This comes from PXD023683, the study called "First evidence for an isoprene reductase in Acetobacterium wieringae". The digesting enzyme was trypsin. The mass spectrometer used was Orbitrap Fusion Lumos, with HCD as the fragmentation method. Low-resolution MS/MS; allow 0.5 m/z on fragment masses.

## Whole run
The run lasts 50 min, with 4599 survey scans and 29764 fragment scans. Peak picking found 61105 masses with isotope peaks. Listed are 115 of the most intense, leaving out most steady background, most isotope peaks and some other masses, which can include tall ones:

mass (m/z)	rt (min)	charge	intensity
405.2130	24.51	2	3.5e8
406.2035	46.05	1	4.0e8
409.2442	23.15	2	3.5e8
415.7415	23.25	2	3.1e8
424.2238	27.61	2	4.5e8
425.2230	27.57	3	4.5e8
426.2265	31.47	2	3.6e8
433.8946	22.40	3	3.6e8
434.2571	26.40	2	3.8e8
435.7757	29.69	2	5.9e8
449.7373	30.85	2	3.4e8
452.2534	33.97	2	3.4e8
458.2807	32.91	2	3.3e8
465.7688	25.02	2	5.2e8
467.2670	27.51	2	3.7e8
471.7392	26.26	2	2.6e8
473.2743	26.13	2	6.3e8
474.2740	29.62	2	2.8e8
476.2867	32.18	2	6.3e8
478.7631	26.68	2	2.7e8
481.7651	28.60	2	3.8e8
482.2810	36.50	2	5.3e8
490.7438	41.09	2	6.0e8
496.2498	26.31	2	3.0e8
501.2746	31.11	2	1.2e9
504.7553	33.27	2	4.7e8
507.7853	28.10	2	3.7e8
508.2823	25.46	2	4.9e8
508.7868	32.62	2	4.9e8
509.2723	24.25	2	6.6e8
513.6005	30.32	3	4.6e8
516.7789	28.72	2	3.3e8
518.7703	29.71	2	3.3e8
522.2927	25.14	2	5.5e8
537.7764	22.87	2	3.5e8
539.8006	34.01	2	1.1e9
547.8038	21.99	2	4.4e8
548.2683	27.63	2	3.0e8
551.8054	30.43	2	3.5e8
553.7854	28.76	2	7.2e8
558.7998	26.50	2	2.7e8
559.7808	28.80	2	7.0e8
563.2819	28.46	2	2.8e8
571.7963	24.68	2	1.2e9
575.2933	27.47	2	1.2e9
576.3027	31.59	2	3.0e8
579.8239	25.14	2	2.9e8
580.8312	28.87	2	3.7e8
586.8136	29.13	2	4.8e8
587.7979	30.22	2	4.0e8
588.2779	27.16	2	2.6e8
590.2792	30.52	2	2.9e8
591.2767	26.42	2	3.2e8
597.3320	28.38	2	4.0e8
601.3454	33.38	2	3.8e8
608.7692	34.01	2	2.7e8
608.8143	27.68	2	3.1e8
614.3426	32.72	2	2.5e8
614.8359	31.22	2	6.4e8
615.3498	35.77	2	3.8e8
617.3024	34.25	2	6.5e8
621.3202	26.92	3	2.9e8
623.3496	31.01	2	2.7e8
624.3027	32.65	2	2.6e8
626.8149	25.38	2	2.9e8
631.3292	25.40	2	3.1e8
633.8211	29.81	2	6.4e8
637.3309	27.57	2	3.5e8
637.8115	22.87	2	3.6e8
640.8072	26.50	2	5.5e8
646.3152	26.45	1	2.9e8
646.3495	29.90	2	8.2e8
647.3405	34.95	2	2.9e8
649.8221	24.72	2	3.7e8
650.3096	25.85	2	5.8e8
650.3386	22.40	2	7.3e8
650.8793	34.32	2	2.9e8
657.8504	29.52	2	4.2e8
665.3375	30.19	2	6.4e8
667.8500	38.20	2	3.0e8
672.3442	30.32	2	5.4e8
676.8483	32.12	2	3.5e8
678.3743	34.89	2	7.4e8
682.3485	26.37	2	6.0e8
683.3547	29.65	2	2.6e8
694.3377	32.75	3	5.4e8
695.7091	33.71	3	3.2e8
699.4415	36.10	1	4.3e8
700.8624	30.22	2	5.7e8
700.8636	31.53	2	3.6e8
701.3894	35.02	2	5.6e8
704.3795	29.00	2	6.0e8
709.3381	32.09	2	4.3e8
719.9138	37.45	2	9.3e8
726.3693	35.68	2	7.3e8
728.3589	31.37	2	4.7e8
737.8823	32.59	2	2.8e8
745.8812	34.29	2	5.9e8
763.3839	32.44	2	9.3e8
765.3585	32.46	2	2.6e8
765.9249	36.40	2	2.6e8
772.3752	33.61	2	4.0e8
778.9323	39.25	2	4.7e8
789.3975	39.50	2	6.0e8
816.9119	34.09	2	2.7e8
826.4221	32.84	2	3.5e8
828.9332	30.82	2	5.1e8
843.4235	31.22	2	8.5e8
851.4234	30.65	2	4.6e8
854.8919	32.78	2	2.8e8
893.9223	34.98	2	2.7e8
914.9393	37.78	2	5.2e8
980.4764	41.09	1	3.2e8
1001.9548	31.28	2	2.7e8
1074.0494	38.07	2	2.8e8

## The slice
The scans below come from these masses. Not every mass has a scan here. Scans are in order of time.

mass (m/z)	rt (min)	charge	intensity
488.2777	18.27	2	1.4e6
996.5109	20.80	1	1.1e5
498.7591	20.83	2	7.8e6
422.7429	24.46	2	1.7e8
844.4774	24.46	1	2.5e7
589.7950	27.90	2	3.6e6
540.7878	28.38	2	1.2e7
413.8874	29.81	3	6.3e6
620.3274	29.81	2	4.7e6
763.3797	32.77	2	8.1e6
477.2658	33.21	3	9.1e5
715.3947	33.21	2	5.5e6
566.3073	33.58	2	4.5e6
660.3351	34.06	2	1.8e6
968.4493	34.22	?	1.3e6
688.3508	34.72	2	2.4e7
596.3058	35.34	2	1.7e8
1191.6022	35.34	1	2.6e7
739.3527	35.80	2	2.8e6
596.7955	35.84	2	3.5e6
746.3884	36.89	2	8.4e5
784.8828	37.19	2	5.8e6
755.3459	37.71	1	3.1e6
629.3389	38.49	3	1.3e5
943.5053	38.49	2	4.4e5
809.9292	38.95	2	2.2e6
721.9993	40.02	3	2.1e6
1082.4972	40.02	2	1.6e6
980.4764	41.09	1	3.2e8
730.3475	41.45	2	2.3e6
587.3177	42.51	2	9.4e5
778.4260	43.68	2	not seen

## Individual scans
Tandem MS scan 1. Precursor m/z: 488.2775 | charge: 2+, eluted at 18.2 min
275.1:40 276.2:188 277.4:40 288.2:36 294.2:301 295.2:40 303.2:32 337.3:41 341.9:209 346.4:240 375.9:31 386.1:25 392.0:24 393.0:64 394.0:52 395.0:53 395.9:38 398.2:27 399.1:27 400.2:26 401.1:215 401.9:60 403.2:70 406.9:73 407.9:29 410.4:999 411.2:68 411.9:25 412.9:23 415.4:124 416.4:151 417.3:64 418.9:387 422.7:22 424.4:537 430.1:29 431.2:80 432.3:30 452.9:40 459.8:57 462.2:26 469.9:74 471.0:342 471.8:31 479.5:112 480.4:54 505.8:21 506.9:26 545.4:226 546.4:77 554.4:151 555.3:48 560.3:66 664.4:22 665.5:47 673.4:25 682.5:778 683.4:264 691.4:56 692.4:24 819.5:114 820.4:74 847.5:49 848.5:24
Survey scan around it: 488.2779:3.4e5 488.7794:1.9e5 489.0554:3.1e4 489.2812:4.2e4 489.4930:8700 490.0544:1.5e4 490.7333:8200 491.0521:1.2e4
Peaks accounted for: 303.2 = y2 +RK | 416.4 = y3 +L | 545.4 = y4 +E | 682.5 = y5 +H | 341.9 = y5++ | 819.5 = y6 +H | 410.4 = y6++ | 294.2 = b3 +GVH | 431.2 = b4 +H | 560.3 = b5 +E | 673.4 = b6 +L | 415.4 = b7++ +R | 276.2 = b3-H2O | 479.5 = precursor-H2O++ | 432.3 = b4 isotope | 546.4 = y4 isotope | 683.4 = y5 isotope | 820.4 = y6 isotope
Interpretation: GVHHELRK
Estimated probability: 99%

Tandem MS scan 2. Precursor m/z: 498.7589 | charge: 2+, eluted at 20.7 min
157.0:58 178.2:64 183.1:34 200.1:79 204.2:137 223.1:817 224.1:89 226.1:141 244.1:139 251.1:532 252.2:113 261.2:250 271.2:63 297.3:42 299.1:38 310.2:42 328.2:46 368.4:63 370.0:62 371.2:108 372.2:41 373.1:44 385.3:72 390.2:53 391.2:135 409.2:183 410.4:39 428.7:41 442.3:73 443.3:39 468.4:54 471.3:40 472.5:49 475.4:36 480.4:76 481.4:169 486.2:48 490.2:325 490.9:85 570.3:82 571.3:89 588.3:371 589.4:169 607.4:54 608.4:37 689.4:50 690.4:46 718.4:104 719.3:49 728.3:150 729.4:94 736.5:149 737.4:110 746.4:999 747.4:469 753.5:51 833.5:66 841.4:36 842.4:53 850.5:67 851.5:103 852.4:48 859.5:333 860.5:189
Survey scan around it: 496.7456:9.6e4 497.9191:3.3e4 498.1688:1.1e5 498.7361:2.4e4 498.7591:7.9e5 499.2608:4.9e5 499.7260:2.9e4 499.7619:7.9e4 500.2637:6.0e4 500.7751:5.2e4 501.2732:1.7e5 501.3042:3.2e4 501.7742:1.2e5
Peaks accounted for: 261.2 = y2 +NK | 390.2 = y3 +E | 588.3 = y5 +PT | 689.4 = y6 +T | 746.4 = y7 +G | 859.5 = y8 +I | 251.1 = b2 +HI | 409.2 = b4 +GT | 607.4 = b6 +PT | 736.5 = b7 +E | 850.5 = b8 +N | 244.1 = y2-NH3 | 570.3 = y5-H2O | 571.3 = y5-NH3 | 728.3 = y7-H2O | 841.4 = y8-H2O | 842.4 = y8-NH3 | 391.2 = b4-H2O | 718.4 = b7-H2O | 223.1 = a2 | 490.2 = precursor-H2O++ | 410.4 = b4 isotope | 589.4 = y5 isotope | 719.3 = b7-H2O isotope | 747.4 = y7 isotope | 860.5 = y8 isotope
Interpretation: HIGTPTENK
Estimated probability: 99%

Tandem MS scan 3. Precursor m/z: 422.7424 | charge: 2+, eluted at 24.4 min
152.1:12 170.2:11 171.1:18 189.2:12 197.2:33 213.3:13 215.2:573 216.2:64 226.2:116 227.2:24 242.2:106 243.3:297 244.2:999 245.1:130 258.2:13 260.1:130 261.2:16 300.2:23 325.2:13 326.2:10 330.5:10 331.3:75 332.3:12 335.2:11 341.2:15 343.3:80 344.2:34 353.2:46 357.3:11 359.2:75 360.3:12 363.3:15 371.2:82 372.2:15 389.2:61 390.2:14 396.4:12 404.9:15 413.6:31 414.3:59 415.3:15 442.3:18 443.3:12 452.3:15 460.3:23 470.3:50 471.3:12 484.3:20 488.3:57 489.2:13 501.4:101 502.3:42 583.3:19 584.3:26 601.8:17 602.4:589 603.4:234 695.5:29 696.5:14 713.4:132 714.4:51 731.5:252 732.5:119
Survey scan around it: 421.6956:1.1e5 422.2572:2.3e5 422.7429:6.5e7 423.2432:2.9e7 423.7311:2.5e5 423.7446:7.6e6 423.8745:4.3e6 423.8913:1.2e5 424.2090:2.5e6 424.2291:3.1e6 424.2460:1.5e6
Peaks accounted for: 244.2 = y2 +PK | 343.3 = y3 +V | 501.4 = y5 +SA | 602.4 = y6 +T | 731.5 = y7 +E | 243.3 = b2 +LE | 344.2 = b3 +T | 502.3 = b5 +SA | 226.2 = y2-H2O | 242.2 = y5-H2O++ | 713.4 = y7-H2O | 215.2 = a2 | 603.4 = y6 isotope | 732.5 = y7 isotope
Interpretation: LETSAVPK
Estimated probability: 99%

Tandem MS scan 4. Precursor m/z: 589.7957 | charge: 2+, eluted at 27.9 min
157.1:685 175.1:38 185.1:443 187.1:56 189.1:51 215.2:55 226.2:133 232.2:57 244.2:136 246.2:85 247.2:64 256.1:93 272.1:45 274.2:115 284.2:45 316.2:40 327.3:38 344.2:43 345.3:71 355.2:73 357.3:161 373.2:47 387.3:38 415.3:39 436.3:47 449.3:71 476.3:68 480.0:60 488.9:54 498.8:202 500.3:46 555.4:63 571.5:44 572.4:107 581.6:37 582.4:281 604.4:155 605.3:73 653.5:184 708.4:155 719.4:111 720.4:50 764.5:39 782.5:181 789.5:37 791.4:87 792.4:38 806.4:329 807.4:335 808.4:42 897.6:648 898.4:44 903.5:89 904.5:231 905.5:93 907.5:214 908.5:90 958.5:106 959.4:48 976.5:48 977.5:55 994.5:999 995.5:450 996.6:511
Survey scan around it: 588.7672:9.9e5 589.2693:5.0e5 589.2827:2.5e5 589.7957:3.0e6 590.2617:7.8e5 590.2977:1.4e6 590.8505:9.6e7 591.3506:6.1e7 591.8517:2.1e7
Peaks accounted for: 175.1 = y1 +R | 232.2 = y2 +G | 476.3 = y4 +ML | 604.4 = y5 +Q | 719.4 = y6 +D | 806.4 = y7 +S | 907.5 = y8 +T | 994.5 = y9 +S | 185.1 = b2 +AI | 272.1 = b3 +S | 373.2 = b4 +T | 215.2 = y2-NH3 | 327.3 = y3-H2O | 789.5 = y7-NH3 | 977.5 = y9-NH3 | 355.2 = b4-H2O | 157.1 = a2 | 244.2 = a3 | 605.3 = y5 isotope | 720.4 = y6 isotope | 908.5 = y8 isotope | 995.5 = y9 isotope
Interpretation: AISTSDQMLGR
Estimated probability: 99%

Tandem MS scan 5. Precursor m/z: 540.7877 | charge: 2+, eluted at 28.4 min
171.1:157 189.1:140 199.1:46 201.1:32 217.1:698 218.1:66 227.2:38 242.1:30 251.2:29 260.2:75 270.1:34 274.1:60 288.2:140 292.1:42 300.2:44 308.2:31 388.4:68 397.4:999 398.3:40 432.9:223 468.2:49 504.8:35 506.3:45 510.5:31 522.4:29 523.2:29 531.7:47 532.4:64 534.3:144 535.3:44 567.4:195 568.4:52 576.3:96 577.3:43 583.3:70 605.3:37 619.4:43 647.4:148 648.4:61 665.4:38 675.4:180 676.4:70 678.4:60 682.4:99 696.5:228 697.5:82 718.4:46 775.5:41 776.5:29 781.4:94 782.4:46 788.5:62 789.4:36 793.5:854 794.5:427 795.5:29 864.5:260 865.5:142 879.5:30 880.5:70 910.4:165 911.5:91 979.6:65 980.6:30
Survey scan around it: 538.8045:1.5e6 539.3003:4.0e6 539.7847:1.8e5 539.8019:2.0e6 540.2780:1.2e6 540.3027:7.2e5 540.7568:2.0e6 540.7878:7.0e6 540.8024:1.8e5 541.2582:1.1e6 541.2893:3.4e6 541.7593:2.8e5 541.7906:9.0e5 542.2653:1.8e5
Peaks accounted for: 510.5 = y4 | 567.4 = y5 +G | 696.5 = y6 +E | 793.5 = y7 +P | 864.5 = y8 +A | 432.9 = y8++ | 979.6 = y9 +D | 217.1 = b2 +TD | 288.2 = b3 +A | 678.4 = y6-H2O | 775.5 = y7-H2O | 199.1 = b2-H2O | 270.1 = b3-H2O | 189.1 = a2 | 397.4 = y3 or y7++ | 568.4 = y5 isotope | 697.5 = y6 isotope | 794.5 = y7 isotope | 865.5 = y8 isotope | 980.6 = y9 isotope
Interpretation: TDAPEGLHIK
Estimated probability: 99%

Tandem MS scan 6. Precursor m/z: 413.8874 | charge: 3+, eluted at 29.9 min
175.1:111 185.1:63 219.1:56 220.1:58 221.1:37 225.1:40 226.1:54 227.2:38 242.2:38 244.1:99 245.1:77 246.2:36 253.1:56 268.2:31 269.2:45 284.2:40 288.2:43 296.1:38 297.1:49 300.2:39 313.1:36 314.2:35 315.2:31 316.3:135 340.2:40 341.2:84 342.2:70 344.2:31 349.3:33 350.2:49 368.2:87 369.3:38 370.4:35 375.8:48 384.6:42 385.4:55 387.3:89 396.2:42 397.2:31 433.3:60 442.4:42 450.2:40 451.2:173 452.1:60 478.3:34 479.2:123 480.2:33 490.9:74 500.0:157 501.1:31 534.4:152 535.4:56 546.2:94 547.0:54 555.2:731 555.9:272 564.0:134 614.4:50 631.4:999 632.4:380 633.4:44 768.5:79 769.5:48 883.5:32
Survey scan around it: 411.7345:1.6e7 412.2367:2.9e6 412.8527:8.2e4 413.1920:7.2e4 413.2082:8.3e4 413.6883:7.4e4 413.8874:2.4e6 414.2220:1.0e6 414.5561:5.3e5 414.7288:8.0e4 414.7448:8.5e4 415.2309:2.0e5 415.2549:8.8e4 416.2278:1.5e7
Peaks accounted for: 175.1 = y1 +R | 288.2 = y2 +I | 387.3 = y3 +V | 534.4 = y4 +F | 631.4 = y5 +P | 316.3 = y5++ | 768.5 = y6 +H | 883.5 = y7 +D | 442.4 = y7++ | 500.0 = y8++ +D | 564.0 = y9++ +Q | 242.2 = b2 +IQ | 225.1 = b2-NH3 | 340.2 = b3-NH3 | 535.4 = y4 isotope | 632.4 = y5 isotope | 769.5 = y6 isotope
Interpretation: IQDDHPFVIR
Estimated probability: 99%

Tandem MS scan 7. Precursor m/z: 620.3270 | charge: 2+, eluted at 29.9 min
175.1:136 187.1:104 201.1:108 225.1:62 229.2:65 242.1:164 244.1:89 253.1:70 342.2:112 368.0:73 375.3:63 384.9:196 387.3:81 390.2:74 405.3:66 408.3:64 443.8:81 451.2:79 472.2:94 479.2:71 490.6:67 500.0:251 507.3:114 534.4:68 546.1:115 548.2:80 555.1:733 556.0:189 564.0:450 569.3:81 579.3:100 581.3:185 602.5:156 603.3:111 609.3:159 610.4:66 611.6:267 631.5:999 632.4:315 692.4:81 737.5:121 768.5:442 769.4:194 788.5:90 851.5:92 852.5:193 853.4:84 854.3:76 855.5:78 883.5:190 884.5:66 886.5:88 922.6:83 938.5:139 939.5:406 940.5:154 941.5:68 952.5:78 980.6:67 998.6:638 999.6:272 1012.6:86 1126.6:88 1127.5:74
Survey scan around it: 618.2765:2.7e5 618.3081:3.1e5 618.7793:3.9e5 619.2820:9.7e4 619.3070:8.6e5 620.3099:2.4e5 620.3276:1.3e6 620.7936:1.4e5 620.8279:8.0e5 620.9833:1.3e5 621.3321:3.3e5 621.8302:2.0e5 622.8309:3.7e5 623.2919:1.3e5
The same neutral mass as scan 6, at another charge and at about the same time. Recurring here: scan 6's y1, y3, y4, y5, y6, y7, y8++ and y9++.
Peaks accounted for: 175.1 = y1 +R | 387.3 = y3 +VI | 534.4 = y4 +F | 631.5 = y5 +P | 768.5 = y6 +H | 384.9 = y6++ | 883.5 = y7 +D | 998.6 = y8 +D | 500.0 = y8++ | 1126.6 = y9 +Q | 564.0 = y9++ | 242.1 = b2 +IQ | 472.2 = b4 +DD | 609.3 = b5 +H | 952.5 = b8 +PFV | 980.6 = y8-H2O | 225.1 = b2-NH3 | 581.3 = a5 | 611.6 = precursor-H2O++ | 610.4 = b5 isotope | 632.4 = y5 isotope | 769.4 = y6 isotope | 884.5 = y7 isotope | 999.6 = y8 isotope | 1127.5 = y9 isotope
Interpretation: IQDDHPFVIR
Estimated probability: 99%

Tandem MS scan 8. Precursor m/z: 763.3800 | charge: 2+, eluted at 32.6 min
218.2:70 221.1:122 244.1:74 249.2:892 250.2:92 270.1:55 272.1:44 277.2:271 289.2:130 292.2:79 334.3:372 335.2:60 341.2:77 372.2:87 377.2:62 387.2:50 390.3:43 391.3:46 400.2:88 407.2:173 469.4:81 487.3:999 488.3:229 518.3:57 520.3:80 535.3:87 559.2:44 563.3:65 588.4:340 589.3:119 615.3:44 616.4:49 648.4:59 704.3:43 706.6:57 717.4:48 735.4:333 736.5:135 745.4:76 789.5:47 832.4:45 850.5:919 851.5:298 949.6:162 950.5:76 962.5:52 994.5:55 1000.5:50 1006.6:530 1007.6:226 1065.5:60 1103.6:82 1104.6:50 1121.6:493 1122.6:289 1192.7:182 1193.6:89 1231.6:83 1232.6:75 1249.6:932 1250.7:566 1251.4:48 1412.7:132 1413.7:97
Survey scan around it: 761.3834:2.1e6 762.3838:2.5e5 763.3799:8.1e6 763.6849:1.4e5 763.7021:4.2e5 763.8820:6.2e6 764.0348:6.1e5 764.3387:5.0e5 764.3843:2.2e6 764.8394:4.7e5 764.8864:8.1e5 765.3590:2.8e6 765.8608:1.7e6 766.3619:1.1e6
Peaks accounted for: 218.2 = y2 +AK | 289.2 = y3 +A | 390.3 = y4 +T | 487.3 = y5 +P | 588.4 = y6 +T | 735.4 = y7 +F | 850.5 = y8 +D | 949.6 = y9 +V | 1006.6 = y10 +G | 1121.6 = y11 +D | 1192.7 = y12 +A | 1249.6 = y13 +G | 1412.7 = y14 +Y | 277.2 = b2 +IY | 334.3 = b3 +G | 520.3 = b5 +AD | 272.1 = y3-NH3 | 372.2 = y4-H2O | 469.4 = y5-H2O | 717.4 = y7-H2O | 832.4 = y8-H2O | 1103.6 = y11-H2O | 1231.6 = y13-H2O | 616.4 = y13-H2O++ | 387.2 = b4-H2O | 559.2 = b6-H2O | 249.2 = a2 | 377.2 = a4 | 648.4 = a7 | 488.3 = y5 isotope | 589.3 = y6 isotope | 736.5 = y7 isotope | 851.5 = y8 isotope | 950.5 = y9 isotope | 1007.6 = y10 isotope | 1122.6 = y11 isotope | 1193.6 = y12 isotope | 1250.7 = y13 isotope | 1413.7 = y14 isotope
Interpretation: IYGADGVDFTPTAAK
Estimated probability: 99%

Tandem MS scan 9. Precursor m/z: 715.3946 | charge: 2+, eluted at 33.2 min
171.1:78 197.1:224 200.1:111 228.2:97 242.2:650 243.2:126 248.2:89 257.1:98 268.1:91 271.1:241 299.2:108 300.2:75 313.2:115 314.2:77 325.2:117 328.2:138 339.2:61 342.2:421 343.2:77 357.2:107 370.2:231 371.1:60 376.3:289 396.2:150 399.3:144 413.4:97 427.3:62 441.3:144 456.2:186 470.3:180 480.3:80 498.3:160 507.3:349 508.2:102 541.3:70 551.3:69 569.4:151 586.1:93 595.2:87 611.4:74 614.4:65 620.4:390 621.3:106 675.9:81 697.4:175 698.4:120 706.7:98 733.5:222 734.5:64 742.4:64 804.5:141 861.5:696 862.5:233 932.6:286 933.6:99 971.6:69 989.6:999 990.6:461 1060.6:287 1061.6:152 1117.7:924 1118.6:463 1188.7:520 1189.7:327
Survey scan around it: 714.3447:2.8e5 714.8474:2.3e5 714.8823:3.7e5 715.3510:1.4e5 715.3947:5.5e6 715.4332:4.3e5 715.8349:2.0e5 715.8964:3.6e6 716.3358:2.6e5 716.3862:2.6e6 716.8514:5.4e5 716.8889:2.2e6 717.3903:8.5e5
Peaks accounted for: 248.2 = y2 +TK | 376.3 = y4 +GA | 507.3 = y5 +M | 620.4 = y6 +I | 733.5 = y7 +I | 804.5 = y8 +A | 861.5 = y9 +G | 932.6 = y10 +A | 989.6 = y11 +G | 1060.6 = y12 +A | 1117.7 = y13 +G | 1188.7 = y14 +A | 242.2 = b3 +AAV | 313.2 = b4 +A | 370.2 = b5 +G | 441.3 = b6 +A | 498.3 = b7 +G | 569.4 = b8 +A | 697.4 = b10 +GA | 971.6 = y11-H2O | 480.3 = b7-H2O | 551.3 = b8-H2O | 342.2 = a5 | 413.4 = a6 | 470.3 = a7 | 541.3 = a8 | 706.7 = precursor-H2O++ | 371.1 = b5 isotope | 508.2 = y5 isotope | 621.3 = y6 isotope | 734.5 = y7 isotope | 862.5 = y9 isotope | 933.6 = y10 isotope | 990.6 = y11 isotope | 1061.6 = y12 isotope | 1118.6 = y13 isotope | 1189.7 = y14 isotope
Interpretation: AAVAGAGAGAIIMGATK
Estimated probability: 99%

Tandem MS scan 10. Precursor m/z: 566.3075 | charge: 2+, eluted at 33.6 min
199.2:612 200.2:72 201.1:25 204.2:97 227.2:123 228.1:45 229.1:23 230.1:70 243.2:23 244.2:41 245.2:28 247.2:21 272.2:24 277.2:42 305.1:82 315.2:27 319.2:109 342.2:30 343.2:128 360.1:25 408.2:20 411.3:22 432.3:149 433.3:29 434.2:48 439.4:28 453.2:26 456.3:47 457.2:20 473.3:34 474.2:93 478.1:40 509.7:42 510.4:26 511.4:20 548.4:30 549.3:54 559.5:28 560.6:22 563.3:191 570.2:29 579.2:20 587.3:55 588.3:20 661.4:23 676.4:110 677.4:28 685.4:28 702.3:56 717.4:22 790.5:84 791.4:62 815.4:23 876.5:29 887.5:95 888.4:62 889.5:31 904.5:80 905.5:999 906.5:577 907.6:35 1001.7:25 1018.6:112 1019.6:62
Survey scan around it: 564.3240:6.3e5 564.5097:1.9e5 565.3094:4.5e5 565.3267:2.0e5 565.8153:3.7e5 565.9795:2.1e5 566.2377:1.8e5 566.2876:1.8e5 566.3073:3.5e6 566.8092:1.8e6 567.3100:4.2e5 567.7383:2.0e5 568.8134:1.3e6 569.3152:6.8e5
Peaks accounted for: 204.2 = y2 +GK | 319.2 = y3 +D | 432.3 = y4 +L | 563.3 = y5 +M | 676.4 = y6 +I | 790.5 = y7 +N | 905.5 = y8 +N[+0.9840] | 1018.6 = y9 +I | 227.2 = b2 +LI | 342.2 = b3 +N[+0.9840] | 456.3 = b4 +N | 887.5 = y8-H2O | 439.4 = b4-NH3 | 199.2 = a2 | 433.3 = y4 isotope | 677.4 = y6 isotope | 906.5 = y8 isotope | 1019.6 = y9 isotope
Interpretation: LIN[+0.9840]NIMLDGK
Estimated probability: 70%
Also possible: LINN[+0.9840]IMLDGK, 25%
Positional isomers that this scan does not fully resolve.

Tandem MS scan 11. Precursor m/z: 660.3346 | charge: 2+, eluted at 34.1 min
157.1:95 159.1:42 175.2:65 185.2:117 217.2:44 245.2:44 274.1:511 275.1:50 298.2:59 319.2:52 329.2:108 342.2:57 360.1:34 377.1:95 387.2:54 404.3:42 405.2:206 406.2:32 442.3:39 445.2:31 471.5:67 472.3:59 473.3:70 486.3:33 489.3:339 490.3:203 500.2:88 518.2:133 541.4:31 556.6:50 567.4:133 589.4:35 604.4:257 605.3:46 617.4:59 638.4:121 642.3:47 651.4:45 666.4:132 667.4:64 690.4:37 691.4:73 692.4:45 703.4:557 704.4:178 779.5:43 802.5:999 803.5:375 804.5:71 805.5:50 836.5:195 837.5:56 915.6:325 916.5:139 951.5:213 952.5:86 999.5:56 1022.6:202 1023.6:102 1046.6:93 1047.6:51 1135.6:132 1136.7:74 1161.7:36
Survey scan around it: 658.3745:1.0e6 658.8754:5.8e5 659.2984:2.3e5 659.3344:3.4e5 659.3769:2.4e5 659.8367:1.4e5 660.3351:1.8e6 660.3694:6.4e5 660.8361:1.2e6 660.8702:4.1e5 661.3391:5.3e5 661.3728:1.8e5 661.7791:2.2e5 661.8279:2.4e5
Peaks accounted for: 175.2 = y1 +R | 319.2 = y3 +SG | 489.3 = y5 +GL | 604.4 = y6 +D | 703.4 = y7 +V | 802.5 = y8 +V | 915.6 = y9 +I | 1046.6 = y10 +M | 1161.7 = y11 +D | 159.1 = b2 +TG | 274.1 = b3 +D | 405.2 = b4 +M | 518.2 = b5 +I | 617.4 = b6 +V | 157.1 = y1-H2O | 387.2 = b4-H2O | 500.2 = b5-H2O | 377.1 = a4 | 589.4 = a6 | 651.4 = precursor-H2O++ | 406.2 = b4 isotope | 605.3 = y6 isotope | 704.4 = y7 isotope | 803.5 = y8 isotope | 916.5 = y9 isotope | 1047.6 = y10 isotope
Interpretation: TGDMIVVDGLSGR
Estimated probability: 99%

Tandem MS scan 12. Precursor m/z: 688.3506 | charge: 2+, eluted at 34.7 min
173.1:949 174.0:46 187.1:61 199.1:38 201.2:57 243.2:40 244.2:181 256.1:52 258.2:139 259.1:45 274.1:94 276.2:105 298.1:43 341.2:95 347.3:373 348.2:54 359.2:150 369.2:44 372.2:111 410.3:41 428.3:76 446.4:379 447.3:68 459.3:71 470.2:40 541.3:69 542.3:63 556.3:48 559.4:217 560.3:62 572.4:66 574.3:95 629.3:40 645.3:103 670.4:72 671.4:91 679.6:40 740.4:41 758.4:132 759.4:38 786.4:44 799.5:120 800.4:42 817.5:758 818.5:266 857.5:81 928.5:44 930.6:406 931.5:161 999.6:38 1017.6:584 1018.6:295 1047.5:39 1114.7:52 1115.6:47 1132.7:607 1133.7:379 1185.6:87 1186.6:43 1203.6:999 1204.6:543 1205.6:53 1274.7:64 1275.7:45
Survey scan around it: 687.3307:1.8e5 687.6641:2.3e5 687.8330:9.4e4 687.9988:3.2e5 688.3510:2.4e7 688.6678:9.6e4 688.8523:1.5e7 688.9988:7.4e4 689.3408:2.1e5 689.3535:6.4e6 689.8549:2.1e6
Peaks accounted for: 276.2 = y2 +EK | 347.3 = y3 +A | 446.4 = y4 +V | 559.4 = y5 +I | 817.5 = y7 +EE | 930.6 = y8 +L | 1017.6 = y9 +S | 1132.7 = y10 +D | 1203.6 = y11 +A | 1274.7 = y12 +A | 173.1 = b2 +TA | 244.2 = b3 +A | 359.2 = b4 +D | 258.2 = y2-H2O | 671.4 = y6-NH3 | 999.6 = y9-H2O | 1114.7 = y10-H2O | 1185.6 = y11-H2O | 341.2 = b4-H2O | 428.3 = b5-H2O | 541.3 = b6-H2O | 799.5 = b8-H2O or y7-H2O | 679.6 = precursor-H2O++ | 447.3 = y4 isotope | 560.3 = y5 isotope | 818.5 = y7 isotope | 931.5 = y8 isotope | 1018.6 = y9 isotope | 1133.7 = y10 isotope | 1204.6 = y11 isotope | 1275.7 = y12 isotope
Interpretation: TAADSLEEIVAEK
Estimated probability: 99%

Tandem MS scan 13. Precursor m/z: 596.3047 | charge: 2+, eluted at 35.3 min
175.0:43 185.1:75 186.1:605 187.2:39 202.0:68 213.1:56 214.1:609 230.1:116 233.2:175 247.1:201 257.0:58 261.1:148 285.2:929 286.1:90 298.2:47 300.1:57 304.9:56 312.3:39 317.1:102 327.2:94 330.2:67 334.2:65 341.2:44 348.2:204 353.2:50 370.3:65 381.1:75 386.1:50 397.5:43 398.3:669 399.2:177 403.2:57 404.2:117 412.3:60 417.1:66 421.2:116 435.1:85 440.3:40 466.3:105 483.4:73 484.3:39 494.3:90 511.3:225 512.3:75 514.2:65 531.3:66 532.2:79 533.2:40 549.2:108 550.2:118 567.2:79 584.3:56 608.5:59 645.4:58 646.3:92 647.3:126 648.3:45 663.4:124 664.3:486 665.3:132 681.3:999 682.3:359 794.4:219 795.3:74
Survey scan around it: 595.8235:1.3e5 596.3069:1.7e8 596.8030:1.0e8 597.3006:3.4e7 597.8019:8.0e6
Peaks accounted for: 247.1 = y2 +NN | 334.2 = y3 +S | 421.2 = y4 +S | 584.3 = y5 +Y | 681.3 = y6 +P | 794.4 = y7 +L | 214.1 = b2 +NV | 285.2 = b3 +A | 398.3 = b4 +L | 511.3 = b5 +L | 608.5 = b6 +P | 230.1 = y2-NH3 | 317.1 = y3-NH3 | 403.2 = y4-H2O | 404.2 = y4-NH3 | 567.2 = y5-NH3 | 664.3 = y6-NH3 | 494.3 = b5-NH3 | 186.1 = a2 | 370.3 = a4 | 483.4 = a5 | 399.2 = b4 isotope | 512.3 = b5 isotope | 665.3 = y6-NH3 isotope | 682.3 = y6 isotope | 795.3 = y7 isotope
Interpretation: NVALLPYSSNN
Estimated probability: 99%

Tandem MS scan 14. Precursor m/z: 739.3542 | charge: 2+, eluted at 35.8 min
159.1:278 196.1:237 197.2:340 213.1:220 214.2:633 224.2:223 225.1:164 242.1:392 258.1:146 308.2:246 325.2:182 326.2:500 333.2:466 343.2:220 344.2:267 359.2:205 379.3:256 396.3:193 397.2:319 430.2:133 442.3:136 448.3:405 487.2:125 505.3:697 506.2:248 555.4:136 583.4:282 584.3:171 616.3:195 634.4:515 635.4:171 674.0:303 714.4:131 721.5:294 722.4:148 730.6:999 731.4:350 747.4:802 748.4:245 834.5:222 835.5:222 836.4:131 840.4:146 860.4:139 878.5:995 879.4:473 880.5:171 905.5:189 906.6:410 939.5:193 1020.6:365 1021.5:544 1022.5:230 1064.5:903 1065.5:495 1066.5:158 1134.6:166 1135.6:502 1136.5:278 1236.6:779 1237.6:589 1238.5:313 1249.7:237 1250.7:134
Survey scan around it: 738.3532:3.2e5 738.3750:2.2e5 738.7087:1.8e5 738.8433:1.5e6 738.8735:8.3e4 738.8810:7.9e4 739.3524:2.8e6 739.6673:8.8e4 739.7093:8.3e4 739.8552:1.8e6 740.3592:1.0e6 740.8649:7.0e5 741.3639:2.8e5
Peaks accounted for: 333.2 = y3 +GEK | 448.3 = y4 +N[+0.9840] | 505.3 = y5 +G | 634.4 = y6 +E | 747.4 = y7 +L | 878.5 = y8 +M | 1064.5 = y9 +W | 1135.6 = y10 +A | 1236.6 = y11 +T | 242.1 = b2 +QL | 343.2 = b3 +T | 258.1 = y2-H2O | 430.2 = y4-H2O | 487.2 = y5-H2O | 616.3 = y6-H2O | 860.4 = y8-H2O | 224.2 = b2-H2O | 325.2 = b3-H2O | 326.2 = b3-NH3 | 396.3 = b4-H2O | 397.2 = b4-NH3 | 583.4 = b5-NH3 | 714.4 = b6-NH3 | 214.2 = a2 | 730.6 = precursor-H2O++ | 159.1 = imm. W | 506.2 = y5 isotope | 635.4 = y6 isotope | 748.4 = y7 isotope | 879.4 = y8 isotope | 1065.5 = y9 isotope | 1136.5 = y10 isotope | 1237.6 = y11 isotope
Interpretation: QLTAWMLEGN[+0.9840]GEK
Estimated probability: 98%

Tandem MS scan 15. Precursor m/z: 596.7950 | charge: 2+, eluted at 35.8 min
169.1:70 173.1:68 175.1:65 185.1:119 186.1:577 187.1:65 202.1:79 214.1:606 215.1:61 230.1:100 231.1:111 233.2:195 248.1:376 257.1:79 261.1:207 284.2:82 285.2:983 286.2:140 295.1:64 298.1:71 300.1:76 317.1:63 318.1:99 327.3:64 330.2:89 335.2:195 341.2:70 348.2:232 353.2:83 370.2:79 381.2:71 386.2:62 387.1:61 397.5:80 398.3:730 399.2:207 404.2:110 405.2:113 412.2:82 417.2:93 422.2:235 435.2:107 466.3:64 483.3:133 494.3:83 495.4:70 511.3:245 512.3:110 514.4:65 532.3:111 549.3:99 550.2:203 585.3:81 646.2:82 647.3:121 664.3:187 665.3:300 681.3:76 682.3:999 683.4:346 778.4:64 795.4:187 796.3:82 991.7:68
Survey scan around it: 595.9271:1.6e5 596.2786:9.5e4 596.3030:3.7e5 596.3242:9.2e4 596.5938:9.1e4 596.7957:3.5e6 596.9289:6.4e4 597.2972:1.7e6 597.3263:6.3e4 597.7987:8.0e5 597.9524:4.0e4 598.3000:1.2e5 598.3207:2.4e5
Relative to scan 13, the neutral mass is about 0.98 Da heavier. Recurring here: scan 13's b2, b3, b4 and b5.
Peaks accounted for: 248.1 = y2 +N[+0.9840]N | 335.2 = y3 +S | 422.2 = y4 +S | 585.3 = y5 +Y | 682.3 = y6 +P | 795.4 = y7 +L | 214.1 = b2 +NV | 285.2 = b3 +A | 398.3 = b4 +L | 511.3 = b5 +L | 230.1 = y2-H2O | 231.1 = y2-NH3 | 317.1 = y3-H2O | 318.1 = y3-NH3 | 404.2 = y4-H2O | 405.2 = y4-NH3 | 664.3 = y6-H2O | 665.3 = y6-NH3 | 778.4 = y7-NH3 | 381.2 = b4-NH3 | 494.3 = b5-NH3 | 186.1 = a2 | 257.1 = a3 | 370.2 = a4 | 483.3 = a5 | 399.2 = b4 isotope | 512.3 = b5 isotope | 683.4 = y6 isotope | 796.3 = y7 isotope
Interpretation: NVALLPYSSN[+0.9840]N
Estimated probability: 85%
Also possible: NVALLPYSSNN[+0.9840], 15%
Positional isomers that this scan does not fully resolve.

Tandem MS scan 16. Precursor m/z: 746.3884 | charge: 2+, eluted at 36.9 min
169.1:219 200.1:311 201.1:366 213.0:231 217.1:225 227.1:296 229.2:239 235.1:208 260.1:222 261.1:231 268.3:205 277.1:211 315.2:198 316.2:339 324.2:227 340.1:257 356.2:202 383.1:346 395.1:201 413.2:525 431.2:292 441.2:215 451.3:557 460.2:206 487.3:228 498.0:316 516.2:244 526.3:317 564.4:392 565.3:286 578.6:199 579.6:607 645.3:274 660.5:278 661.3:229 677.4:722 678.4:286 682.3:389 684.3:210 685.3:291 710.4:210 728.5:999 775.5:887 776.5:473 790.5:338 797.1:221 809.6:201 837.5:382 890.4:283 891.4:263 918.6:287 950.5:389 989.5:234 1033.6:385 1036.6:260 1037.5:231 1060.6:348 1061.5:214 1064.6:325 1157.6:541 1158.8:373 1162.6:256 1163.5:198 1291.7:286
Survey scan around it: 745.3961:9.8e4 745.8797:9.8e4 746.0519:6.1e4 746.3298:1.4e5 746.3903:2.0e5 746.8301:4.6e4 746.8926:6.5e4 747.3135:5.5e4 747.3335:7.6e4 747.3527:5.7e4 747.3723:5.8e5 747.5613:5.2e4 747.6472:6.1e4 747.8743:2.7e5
Peaks accounted for: 451.3 = y3 +FER | 564.4 = y4 +L | 677.4 = y5 +I | 790.5 = y6 +I | 918.6 = y7 +Q | 1033.6 = y8 +D | 1162.6 = y9 +E | 1291.7 = y10 +E | 201.1 = b2 +LS | 660.5 = y5-NH3 | 441.2 = b4-H2O | 684.3 = b6-H2O | 685.3 = b6-NH3 | 431.2 = a4 | 678.4 = y5 isotope | 1163.5 = y9 isotope
Interpretation: LSEEDQIILFER
Estimated probability: 99%

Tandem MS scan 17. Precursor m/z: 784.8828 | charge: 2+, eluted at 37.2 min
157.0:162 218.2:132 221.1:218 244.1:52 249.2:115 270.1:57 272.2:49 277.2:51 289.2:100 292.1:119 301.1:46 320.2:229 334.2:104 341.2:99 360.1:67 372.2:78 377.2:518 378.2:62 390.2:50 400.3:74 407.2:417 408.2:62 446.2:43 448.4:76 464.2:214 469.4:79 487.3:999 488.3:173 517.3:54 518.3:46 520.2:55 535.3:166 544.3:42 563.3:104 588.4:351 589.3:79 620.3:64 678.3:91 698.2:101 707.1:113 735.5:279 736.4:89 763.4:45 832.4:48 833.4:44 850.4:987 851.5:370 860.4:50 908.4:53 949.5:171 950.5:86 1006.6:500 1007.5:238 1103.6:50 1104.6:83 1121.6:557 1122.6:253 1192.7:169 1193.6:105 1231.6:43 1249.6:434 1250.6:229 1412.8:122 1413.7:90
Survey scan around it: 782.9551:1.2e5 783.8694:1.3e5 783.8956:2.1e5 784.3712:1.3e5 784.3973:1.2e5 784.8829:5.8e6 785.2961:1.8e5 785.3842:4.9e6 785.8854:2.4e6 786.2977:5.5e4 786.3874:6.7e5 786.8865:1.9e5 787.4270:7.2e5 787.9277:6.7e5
Against scan 8, the neutral mass is about 43.01 Da heavier. Recurring here: scan 8's y7, y8, y9, y10, y11, y12, y13 and y14. Moved by the same mass: scan 8's b2 to 320.2, b3 to 377.2, b5 to 563.3.
Peaks accounted for: 218.2 = y2 +AK | 289.2 = y3 +A | 390.2 = y4 +T | 487.3 = y5 +P | 588.4 = y6 +T | 735.5 = y7 +F | 850.4 = y8 +D | 949.5 = y9 +V | 1006.6 = y10 +G | 1121.6 = y11 +D | 1192.7 = y12 +A | 1249.6 = y13 +G | 1412.8 = y14 +Y | 707.1 = y14++ | 157.0 = b1 +[+43.0058]-I | 320.2 = b2 +Y | 377.2 = b3 +G | 448.4 = b4 +A | 563.3 = b5 +D | 620.3 = b6 +G | 272.2 = y3-NH3 | 372.2 = y4-H2O | 469.4 = y5-H2O | 832.4 = y8-H2O | 1103.6 = y11-H2O | 1104.6 = y11-NH3 | 1231.6 = y13-H2O | 292.1 = a2 | 535.3 = a5 | 378.2 = b3 isotope | 488.3 = y5 isotope | 589.3 = y6 isotope | 736.4 = y7 isotope | 851.5 = y8 isotope | 950.5 = y9 isotope | 1007.5 = y10 isotope | 1122.6 = y11 isotope | 1193.6 = y12 isotope | 1250.6 = y13 isotope | 1413.7 = y14 isotope
Interpretation: [+43.0058]-IYGADGVDFTPTAAK
Estimated probability: 85%

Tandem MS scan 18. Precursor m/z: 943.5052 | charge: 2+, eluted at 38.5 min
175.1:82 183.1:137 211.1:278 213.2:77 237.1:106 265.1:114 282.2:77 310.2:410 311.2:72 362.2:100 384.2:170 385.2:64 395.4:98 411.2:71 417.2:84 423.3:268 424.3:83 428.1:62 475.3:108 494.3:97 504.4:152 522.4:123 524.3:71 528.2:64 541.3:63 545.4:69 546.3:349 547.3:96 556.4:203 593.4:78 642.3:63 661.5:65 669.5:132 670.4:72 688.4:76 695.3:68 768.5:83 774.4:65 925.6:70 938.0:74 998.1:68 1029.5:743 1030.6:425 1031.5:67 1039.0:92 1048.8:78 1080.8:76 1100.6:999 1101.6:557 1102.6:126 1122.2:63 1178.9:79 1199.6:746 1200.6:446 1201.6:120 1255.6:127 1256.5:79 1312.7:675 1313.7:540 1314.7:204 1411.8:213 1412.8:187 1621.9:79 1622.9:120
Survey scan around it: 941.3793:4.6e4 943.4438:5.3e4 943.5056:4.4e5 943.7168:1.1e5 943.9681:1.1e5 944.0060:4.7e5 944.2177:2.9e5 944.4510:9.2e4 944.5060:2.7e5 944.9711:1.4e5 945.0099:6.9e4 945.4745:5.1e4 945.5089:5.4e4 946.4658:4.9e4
Peaks accounted for: 175.1 = y1 +R | 417.2 = y3 +NQ | 546.3 = y4 +E | 661.5 = y5 +D | 774.4 = y6 +L | 1029.5 = y9 +SPA | 1100.6 = y10 +A | 1199.6 = y11 +V | 1312.7 = y12 +L | 1411.8 = y13 +V | 1621.9 = y15 +PL | 265.1 = b2 +TY | 362.2 = b3 +P | 475.3 = b4 +L | 528.2 = y4-H2O | 925.6 = y8-NH3 | 556.4 = b5-H2O | 669.5 = b6-H2O | 768.5 = b7-H2O | 237.1 = a2 | 547.3 = y4 isotope | 1030.6 = y9 isotope | 1101.6 = y10 isotope | 1200.6 = y11 isotope | 1313.7 = y12 isotope | 1412.8 = y13 isotope
Interpretation: TYPLVLVASPALDENQR
Estimated probability: 99%

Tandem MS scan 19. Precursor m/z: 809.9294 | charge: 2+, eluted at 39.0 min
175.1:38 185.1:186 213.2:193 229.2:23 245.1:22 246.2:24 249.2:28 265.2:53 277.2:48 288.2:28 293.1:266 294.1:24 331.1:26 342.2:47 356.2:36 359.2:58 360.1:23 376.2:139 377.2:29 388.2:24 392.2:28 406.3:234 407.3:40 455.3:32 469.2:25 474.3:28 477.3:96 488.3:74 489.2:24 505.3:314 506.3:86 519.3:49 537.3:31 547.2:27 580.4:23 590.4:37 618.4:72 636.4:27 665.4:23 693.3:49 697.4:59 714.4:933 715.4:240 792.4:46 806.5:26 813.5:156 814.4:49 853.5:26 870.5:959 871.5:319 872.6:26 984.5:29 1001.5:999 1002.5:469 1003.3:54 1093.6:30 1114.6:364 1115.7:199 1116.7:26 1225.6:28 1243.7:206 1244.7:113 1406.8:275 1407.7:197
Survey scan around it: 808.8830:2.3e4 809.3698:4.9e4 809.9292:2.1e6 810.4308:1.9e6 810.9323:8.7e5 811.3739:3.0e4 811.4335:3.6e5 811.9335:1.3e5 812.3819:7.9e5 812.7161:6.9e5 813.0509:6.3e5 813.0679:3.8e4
Peaks accounted for: 175.1 = y1 +R | 246.2 = y2 +A | 359.2 = y3 +L | 714.4 = y6 +PEE | 813.5 = y7 +V | 870.5 = y8 +G | 1001.5 = y9 +M | 1114.6 = y10 +I | 1243.7 = y11 +E | 1406.8 = y12 +Y | 213.2 = b2 +VI | 376.2 = b3 +Y | 505.3 = b4 +E | 618.4 = b5 +I | 806.5 = b7 +MG | 229.2 = y2-NH3 | 342.2 = y3-NH3 | 697.4 = y6-NH3 | 853.5 = y8-NH3 | 1225.6 = y11-H2O | 185.1 = a2 | 477.3 = a4 | 590.4 = a5 | 377.2 = b3 isotope | 506.3 = b4 isotope | 715.4 = y6 isotope | 814.4 = y7 isotope | 871.5 = y8 isotope | 1115.7 = y10 isotope | 1244.7 = y11 isotope | 1407.7 = y12 isotope
Interpretation: VIYEIMGVPEELAR
Estimated probability: 99%

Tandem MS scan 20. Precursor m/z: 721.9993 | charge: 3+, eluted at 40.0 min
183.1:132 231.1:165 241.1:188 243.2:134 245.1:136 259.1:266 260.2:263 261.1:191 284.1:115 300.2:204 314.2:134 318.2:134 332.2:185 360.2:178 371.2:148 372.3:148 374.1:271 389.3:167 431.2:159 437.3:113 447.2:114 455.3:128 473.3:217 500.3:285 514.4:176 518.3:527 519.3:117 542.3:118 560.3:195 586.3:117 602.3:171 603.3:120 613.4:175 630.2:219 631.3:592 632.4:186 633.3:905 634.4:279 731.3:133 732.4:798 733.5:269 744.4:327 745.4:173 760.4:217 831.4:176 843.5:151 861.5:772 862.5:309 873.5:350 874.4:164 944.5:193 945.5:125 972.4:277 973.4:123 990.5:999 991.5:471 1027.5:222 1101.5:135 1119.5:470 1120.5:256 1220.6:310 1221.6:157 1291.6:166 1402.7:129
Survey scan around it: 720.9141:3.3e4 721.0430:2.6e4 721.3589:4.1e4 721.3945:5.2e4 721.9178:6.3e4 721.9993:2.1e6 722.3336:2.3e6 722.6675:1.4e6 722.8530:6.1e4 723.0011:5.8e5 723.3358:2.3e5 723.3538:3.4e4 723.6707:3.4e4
Peaks accounted for: 260.2 = y2 +IK | 389.3 = y3 +E | 518.3 = y4 +E | 633.3 = y5 +D | 732.4 = y6 +V | 861.5 = y7 +E | 990.5 = y8 +E | 1119.5 = y9 +E | 1220.6 = y10 +T | 1291.6 = y11 +A | 300.2 = b3 +IGE | 431.2 = b4 +M | 631.3 = b6 +EA | 744.4 = b7 +L | 873.5 = b8 +E | 944.5 = b9 +A | 243.2 = y2-NH3 | 371.2 = y3-H2O | 500.3 = y4-H2O | 843.5 = y7-H2O | 972.4 = y8-H2O | 1101.5 = y9-H2O | 542.3 = b5-H2O | 613.4 = b6-H2O | 1027.5 = b10-H2O | 514.4 = b10-H2O++ | 560.3 = b5 or y9++ | 519.3 = y4 isotope | 632.4 = b6 isotope | 634.4 = y5 isotope | 733.5 = y6 isotope | 745.4 = b7 isotope | 862.5 = y7 isotope | 874.4 = b8 isotope | 945.5 = b9 isotope | 991.5 = y8 isotope | 1120.5 = y9 isotope | 1221.6 = y10 isotope
Interpretation: IGEMEALEATEEEVDEEIK
Estimated probability: 99%

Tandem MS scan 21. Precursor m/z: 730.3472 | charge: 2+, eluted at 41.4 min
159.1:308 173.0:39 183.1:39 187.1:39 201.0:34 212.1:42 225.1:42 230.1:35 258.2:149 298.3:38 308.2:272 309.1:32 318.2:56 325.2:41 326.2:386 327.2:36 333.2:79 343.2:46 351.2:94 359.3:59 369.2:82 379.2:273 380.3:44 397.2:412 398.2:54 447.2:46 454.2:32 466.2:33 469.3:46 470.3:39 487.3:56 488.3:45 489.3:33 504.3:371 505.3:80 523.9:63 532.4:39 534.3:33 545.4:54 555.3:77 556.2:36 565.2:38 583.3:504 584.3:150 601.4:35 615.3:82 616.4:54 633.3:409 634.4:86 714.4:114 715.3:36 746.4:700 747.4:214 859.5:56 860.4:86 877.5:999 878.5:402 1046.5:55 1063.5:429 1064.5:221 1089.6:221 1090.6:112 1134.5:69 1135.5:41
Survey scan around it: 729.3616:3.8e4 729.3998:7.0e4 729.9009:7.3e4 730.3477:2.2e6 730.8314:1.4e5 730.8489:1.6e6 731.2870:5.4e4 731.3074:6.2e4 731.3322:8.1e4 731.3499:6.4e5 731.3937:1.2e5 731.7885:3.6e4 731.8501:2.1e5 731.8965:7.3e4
Peaks accounted for: 333.2 = y3 +GEK | 447.2 = y4 +N | 504.3 = y5 +G | 633.3 = y6 +E | 746.4 = y7 +L | 877.5 = y8 +M | 1063.5 = y9 +W | 532.4 = y9++ | 1134.5 = y10 +A | 225.1 = b2 +[-17.0265]-QL | 326.2 = b3 +T | 397.2 = b4 +A | 583.3 = b5 +W | 714.4 = b6 +M | 258.2 = y2-H2O | 487.3 = y5-NH3 | 615.3 = y6-H2O | 859.5 = y8-H2O | 860.4 = y8-NH3 | 1046.5 = y9-NH3 | 308.2 = b3-H2O | 379.2 = b4-H2O | 298.3 = a3 | 369.2 = a4 | 555.3 = a5 | 159.1 = imm. W | 398.2 = b4 isotope | 505.3 = y5 isotope | 584.3 = b5 isotope | 634.4 = y6 isotope | 715.3 = b6 isotope | 747.4 = y7 isotope | 878.5 = y8 isotope | 1064.5 = y9 isotope | 1135.5 = y10 isotope
Interpretation: [-17.0265]-QLTAWMLEGNGEK
Estimated probability: 99%

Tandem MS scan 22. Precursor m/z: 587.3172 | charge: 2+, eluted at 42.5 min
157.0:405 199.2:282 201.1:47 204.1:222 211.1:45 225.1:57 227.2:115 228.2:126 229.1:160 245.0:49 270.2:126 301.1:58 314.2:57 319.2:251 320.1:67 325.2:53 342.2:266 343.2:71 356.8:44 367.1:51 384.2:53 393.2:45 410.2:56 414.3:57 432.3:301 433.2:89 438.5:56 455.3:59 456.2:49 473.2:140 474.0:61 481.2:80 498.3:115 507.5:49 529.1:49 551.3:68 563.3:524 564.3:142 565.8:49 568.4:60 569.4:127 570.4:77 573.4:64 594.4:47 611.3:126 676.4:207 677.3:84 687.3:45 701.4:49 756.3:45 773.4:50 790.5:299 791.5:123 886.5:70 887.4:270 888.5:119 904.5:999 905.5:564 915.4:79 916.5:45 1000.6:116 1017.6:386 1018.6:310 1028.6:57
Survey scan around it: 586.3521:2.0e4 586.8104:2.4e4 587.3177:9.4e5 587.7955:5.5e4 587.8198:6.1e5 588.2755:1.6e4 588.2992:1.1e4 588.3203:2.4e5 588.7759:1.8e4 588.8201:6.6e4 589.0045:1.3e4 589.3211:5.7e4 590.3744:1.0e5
Peaks accounted for: 204.1 = y2 +GK | 319.2 = y3 +D | 432.3 = y4 +L | 563.3 = y5 +M | 676.4 = y6 +I | 790.5 = y7 +N | 904.5 = y8 +N | 1017.6 = y9 +I | 157.0 = b1 +[+43.0058]-L | 270.2 = b2 +I | 384.2 = b3 +N | 498.3 = b4 +N | 611.3 = b5 +I | 301.1 = y3-H2O | 414.3 = y4-H2O | 773.4 = y7-NH3 | 886.5 = y8-H2O | 887.4 = y8-NH3 | 1000.6 = y9-NH3 | 367.1 = b3-NH3 | 481.2 = b4-NH3 | 594.4 = b5-NH3 | 433.2 = y4 isotope | 564.3 = y5 isotope | 677.3 = y6 isotope | 791.5 = y7 isotope | 888.5 = y8-NH3 isotope | 905.5 = y8 isotope | 1018.6 = y9 isotope
Interpretation: [+43.0058]-LINNIMLDGK
Estimated probability: 85%

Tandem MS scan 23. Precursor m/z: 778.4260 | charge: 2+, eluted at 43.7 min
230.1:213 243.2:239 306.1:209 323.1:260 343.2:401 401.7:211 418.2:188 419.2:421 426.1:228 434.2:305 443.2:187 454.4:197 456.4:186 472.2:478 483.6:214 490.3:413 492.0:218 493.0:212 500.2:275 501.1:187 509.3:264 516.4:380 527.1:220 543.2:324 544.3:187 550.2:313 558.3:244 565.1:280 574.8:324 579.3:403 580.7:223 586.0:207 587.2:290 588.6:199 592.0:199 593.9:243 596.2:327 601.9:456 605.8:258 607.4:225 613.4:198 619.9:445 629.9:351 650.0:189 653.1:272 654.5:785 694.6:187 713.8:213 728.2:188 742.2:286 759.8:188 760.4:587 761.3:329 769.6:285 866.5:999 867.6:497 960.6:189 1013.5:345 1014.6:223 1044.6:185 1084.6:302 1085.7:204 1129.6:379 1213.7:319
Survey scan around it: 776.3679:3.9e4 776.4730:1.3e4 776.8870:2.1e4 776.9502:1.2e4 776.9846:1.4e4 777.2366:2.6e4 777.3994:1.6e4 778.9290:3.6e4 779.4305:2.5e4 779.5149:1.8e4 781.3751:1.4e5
Peaks accounted for: 500.2 = y4 | 654.5 = y6 +GP | 866.5 = y8 +PD | 1013.5 = y9 +F | 1084.6 = y10 +A | 1213.7 = y11 +E | 607.4 = y11++ | 230.1 = b2 +[+43.0058]-SV | 343.2 = b3 +L | 472.2 = b4 +E | 543.2 = b5 +A | 579.3 = y5-H2O | 769.6 = precursor-H2O++ | 867.6 = y8 isotope | 1014.6 = y9 isotope | 1085.7 = y10 isotope
Interpretation: [+43.0058]-SVLEAFPDGPVIIR
Estimated probability: 85%

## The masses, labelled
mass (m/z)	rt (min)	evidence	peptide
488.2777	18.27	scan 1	GVHHELRK
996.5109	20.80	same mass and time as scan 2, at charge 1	HIGTPTENK
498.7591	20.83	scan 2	HIGTPTENK
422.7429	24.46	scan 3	LETSAVPK
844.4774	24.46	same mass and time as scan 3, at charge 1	LETSAVPK
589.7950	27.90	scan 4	AISTSDQMLGR
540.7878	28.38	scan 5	TDAPEGLHIK
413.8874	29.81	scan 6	IQDDHPFVIR
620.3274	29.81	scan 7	IQDDHPFVIR
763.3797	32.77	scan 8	IYGADGVDFTPTAAK
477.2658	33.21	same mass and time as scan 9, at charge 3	AAVAGAGAGAIIMGATK
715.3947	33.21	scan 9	AAVAGAGAGAIIMGATK
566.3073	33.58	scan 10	LIN[+0.9840]NIMLDGK (site uncertain)
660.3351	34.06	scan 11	TGDMIVVDGLSGR
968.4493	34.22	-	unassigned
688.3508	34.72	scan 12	TAADSLEEIVAEK
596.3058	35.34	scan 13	NVALLPYSSNN
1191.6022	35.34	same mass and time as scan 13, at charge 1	NVALLPYSSNN
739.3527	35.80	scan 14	QLTAWMLEGN[+0.9840]GEK
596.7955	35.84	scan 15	NVALLPYSSN[+0.9840]N (site uncertain)
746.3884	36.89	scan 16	LSEEDQIILFER
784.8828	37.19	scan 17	[+43.0058]-IYGADGVDFTPTAAK
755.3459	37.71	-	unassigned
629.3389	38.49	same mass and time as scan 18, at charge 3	TYPLVLVASPALDENQR
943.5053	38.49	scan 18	TYPLVLVASPALDENQR
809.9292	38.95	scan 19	VIYEIMGVPEELAR
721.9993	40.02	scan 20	IGEMEALEATEEEVDEEIK
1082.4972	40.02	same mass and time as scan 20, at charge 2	IGEMEALEATEEEVDEEIK
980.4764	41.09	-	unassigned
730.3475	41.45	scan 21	[-17.0265]-QLTAWMLEGNGEK
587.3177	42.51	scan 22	[+43.0058]-LINNIMLDGK
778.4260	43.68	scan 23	[+43.0058]-SVLEAFPDGPVIIR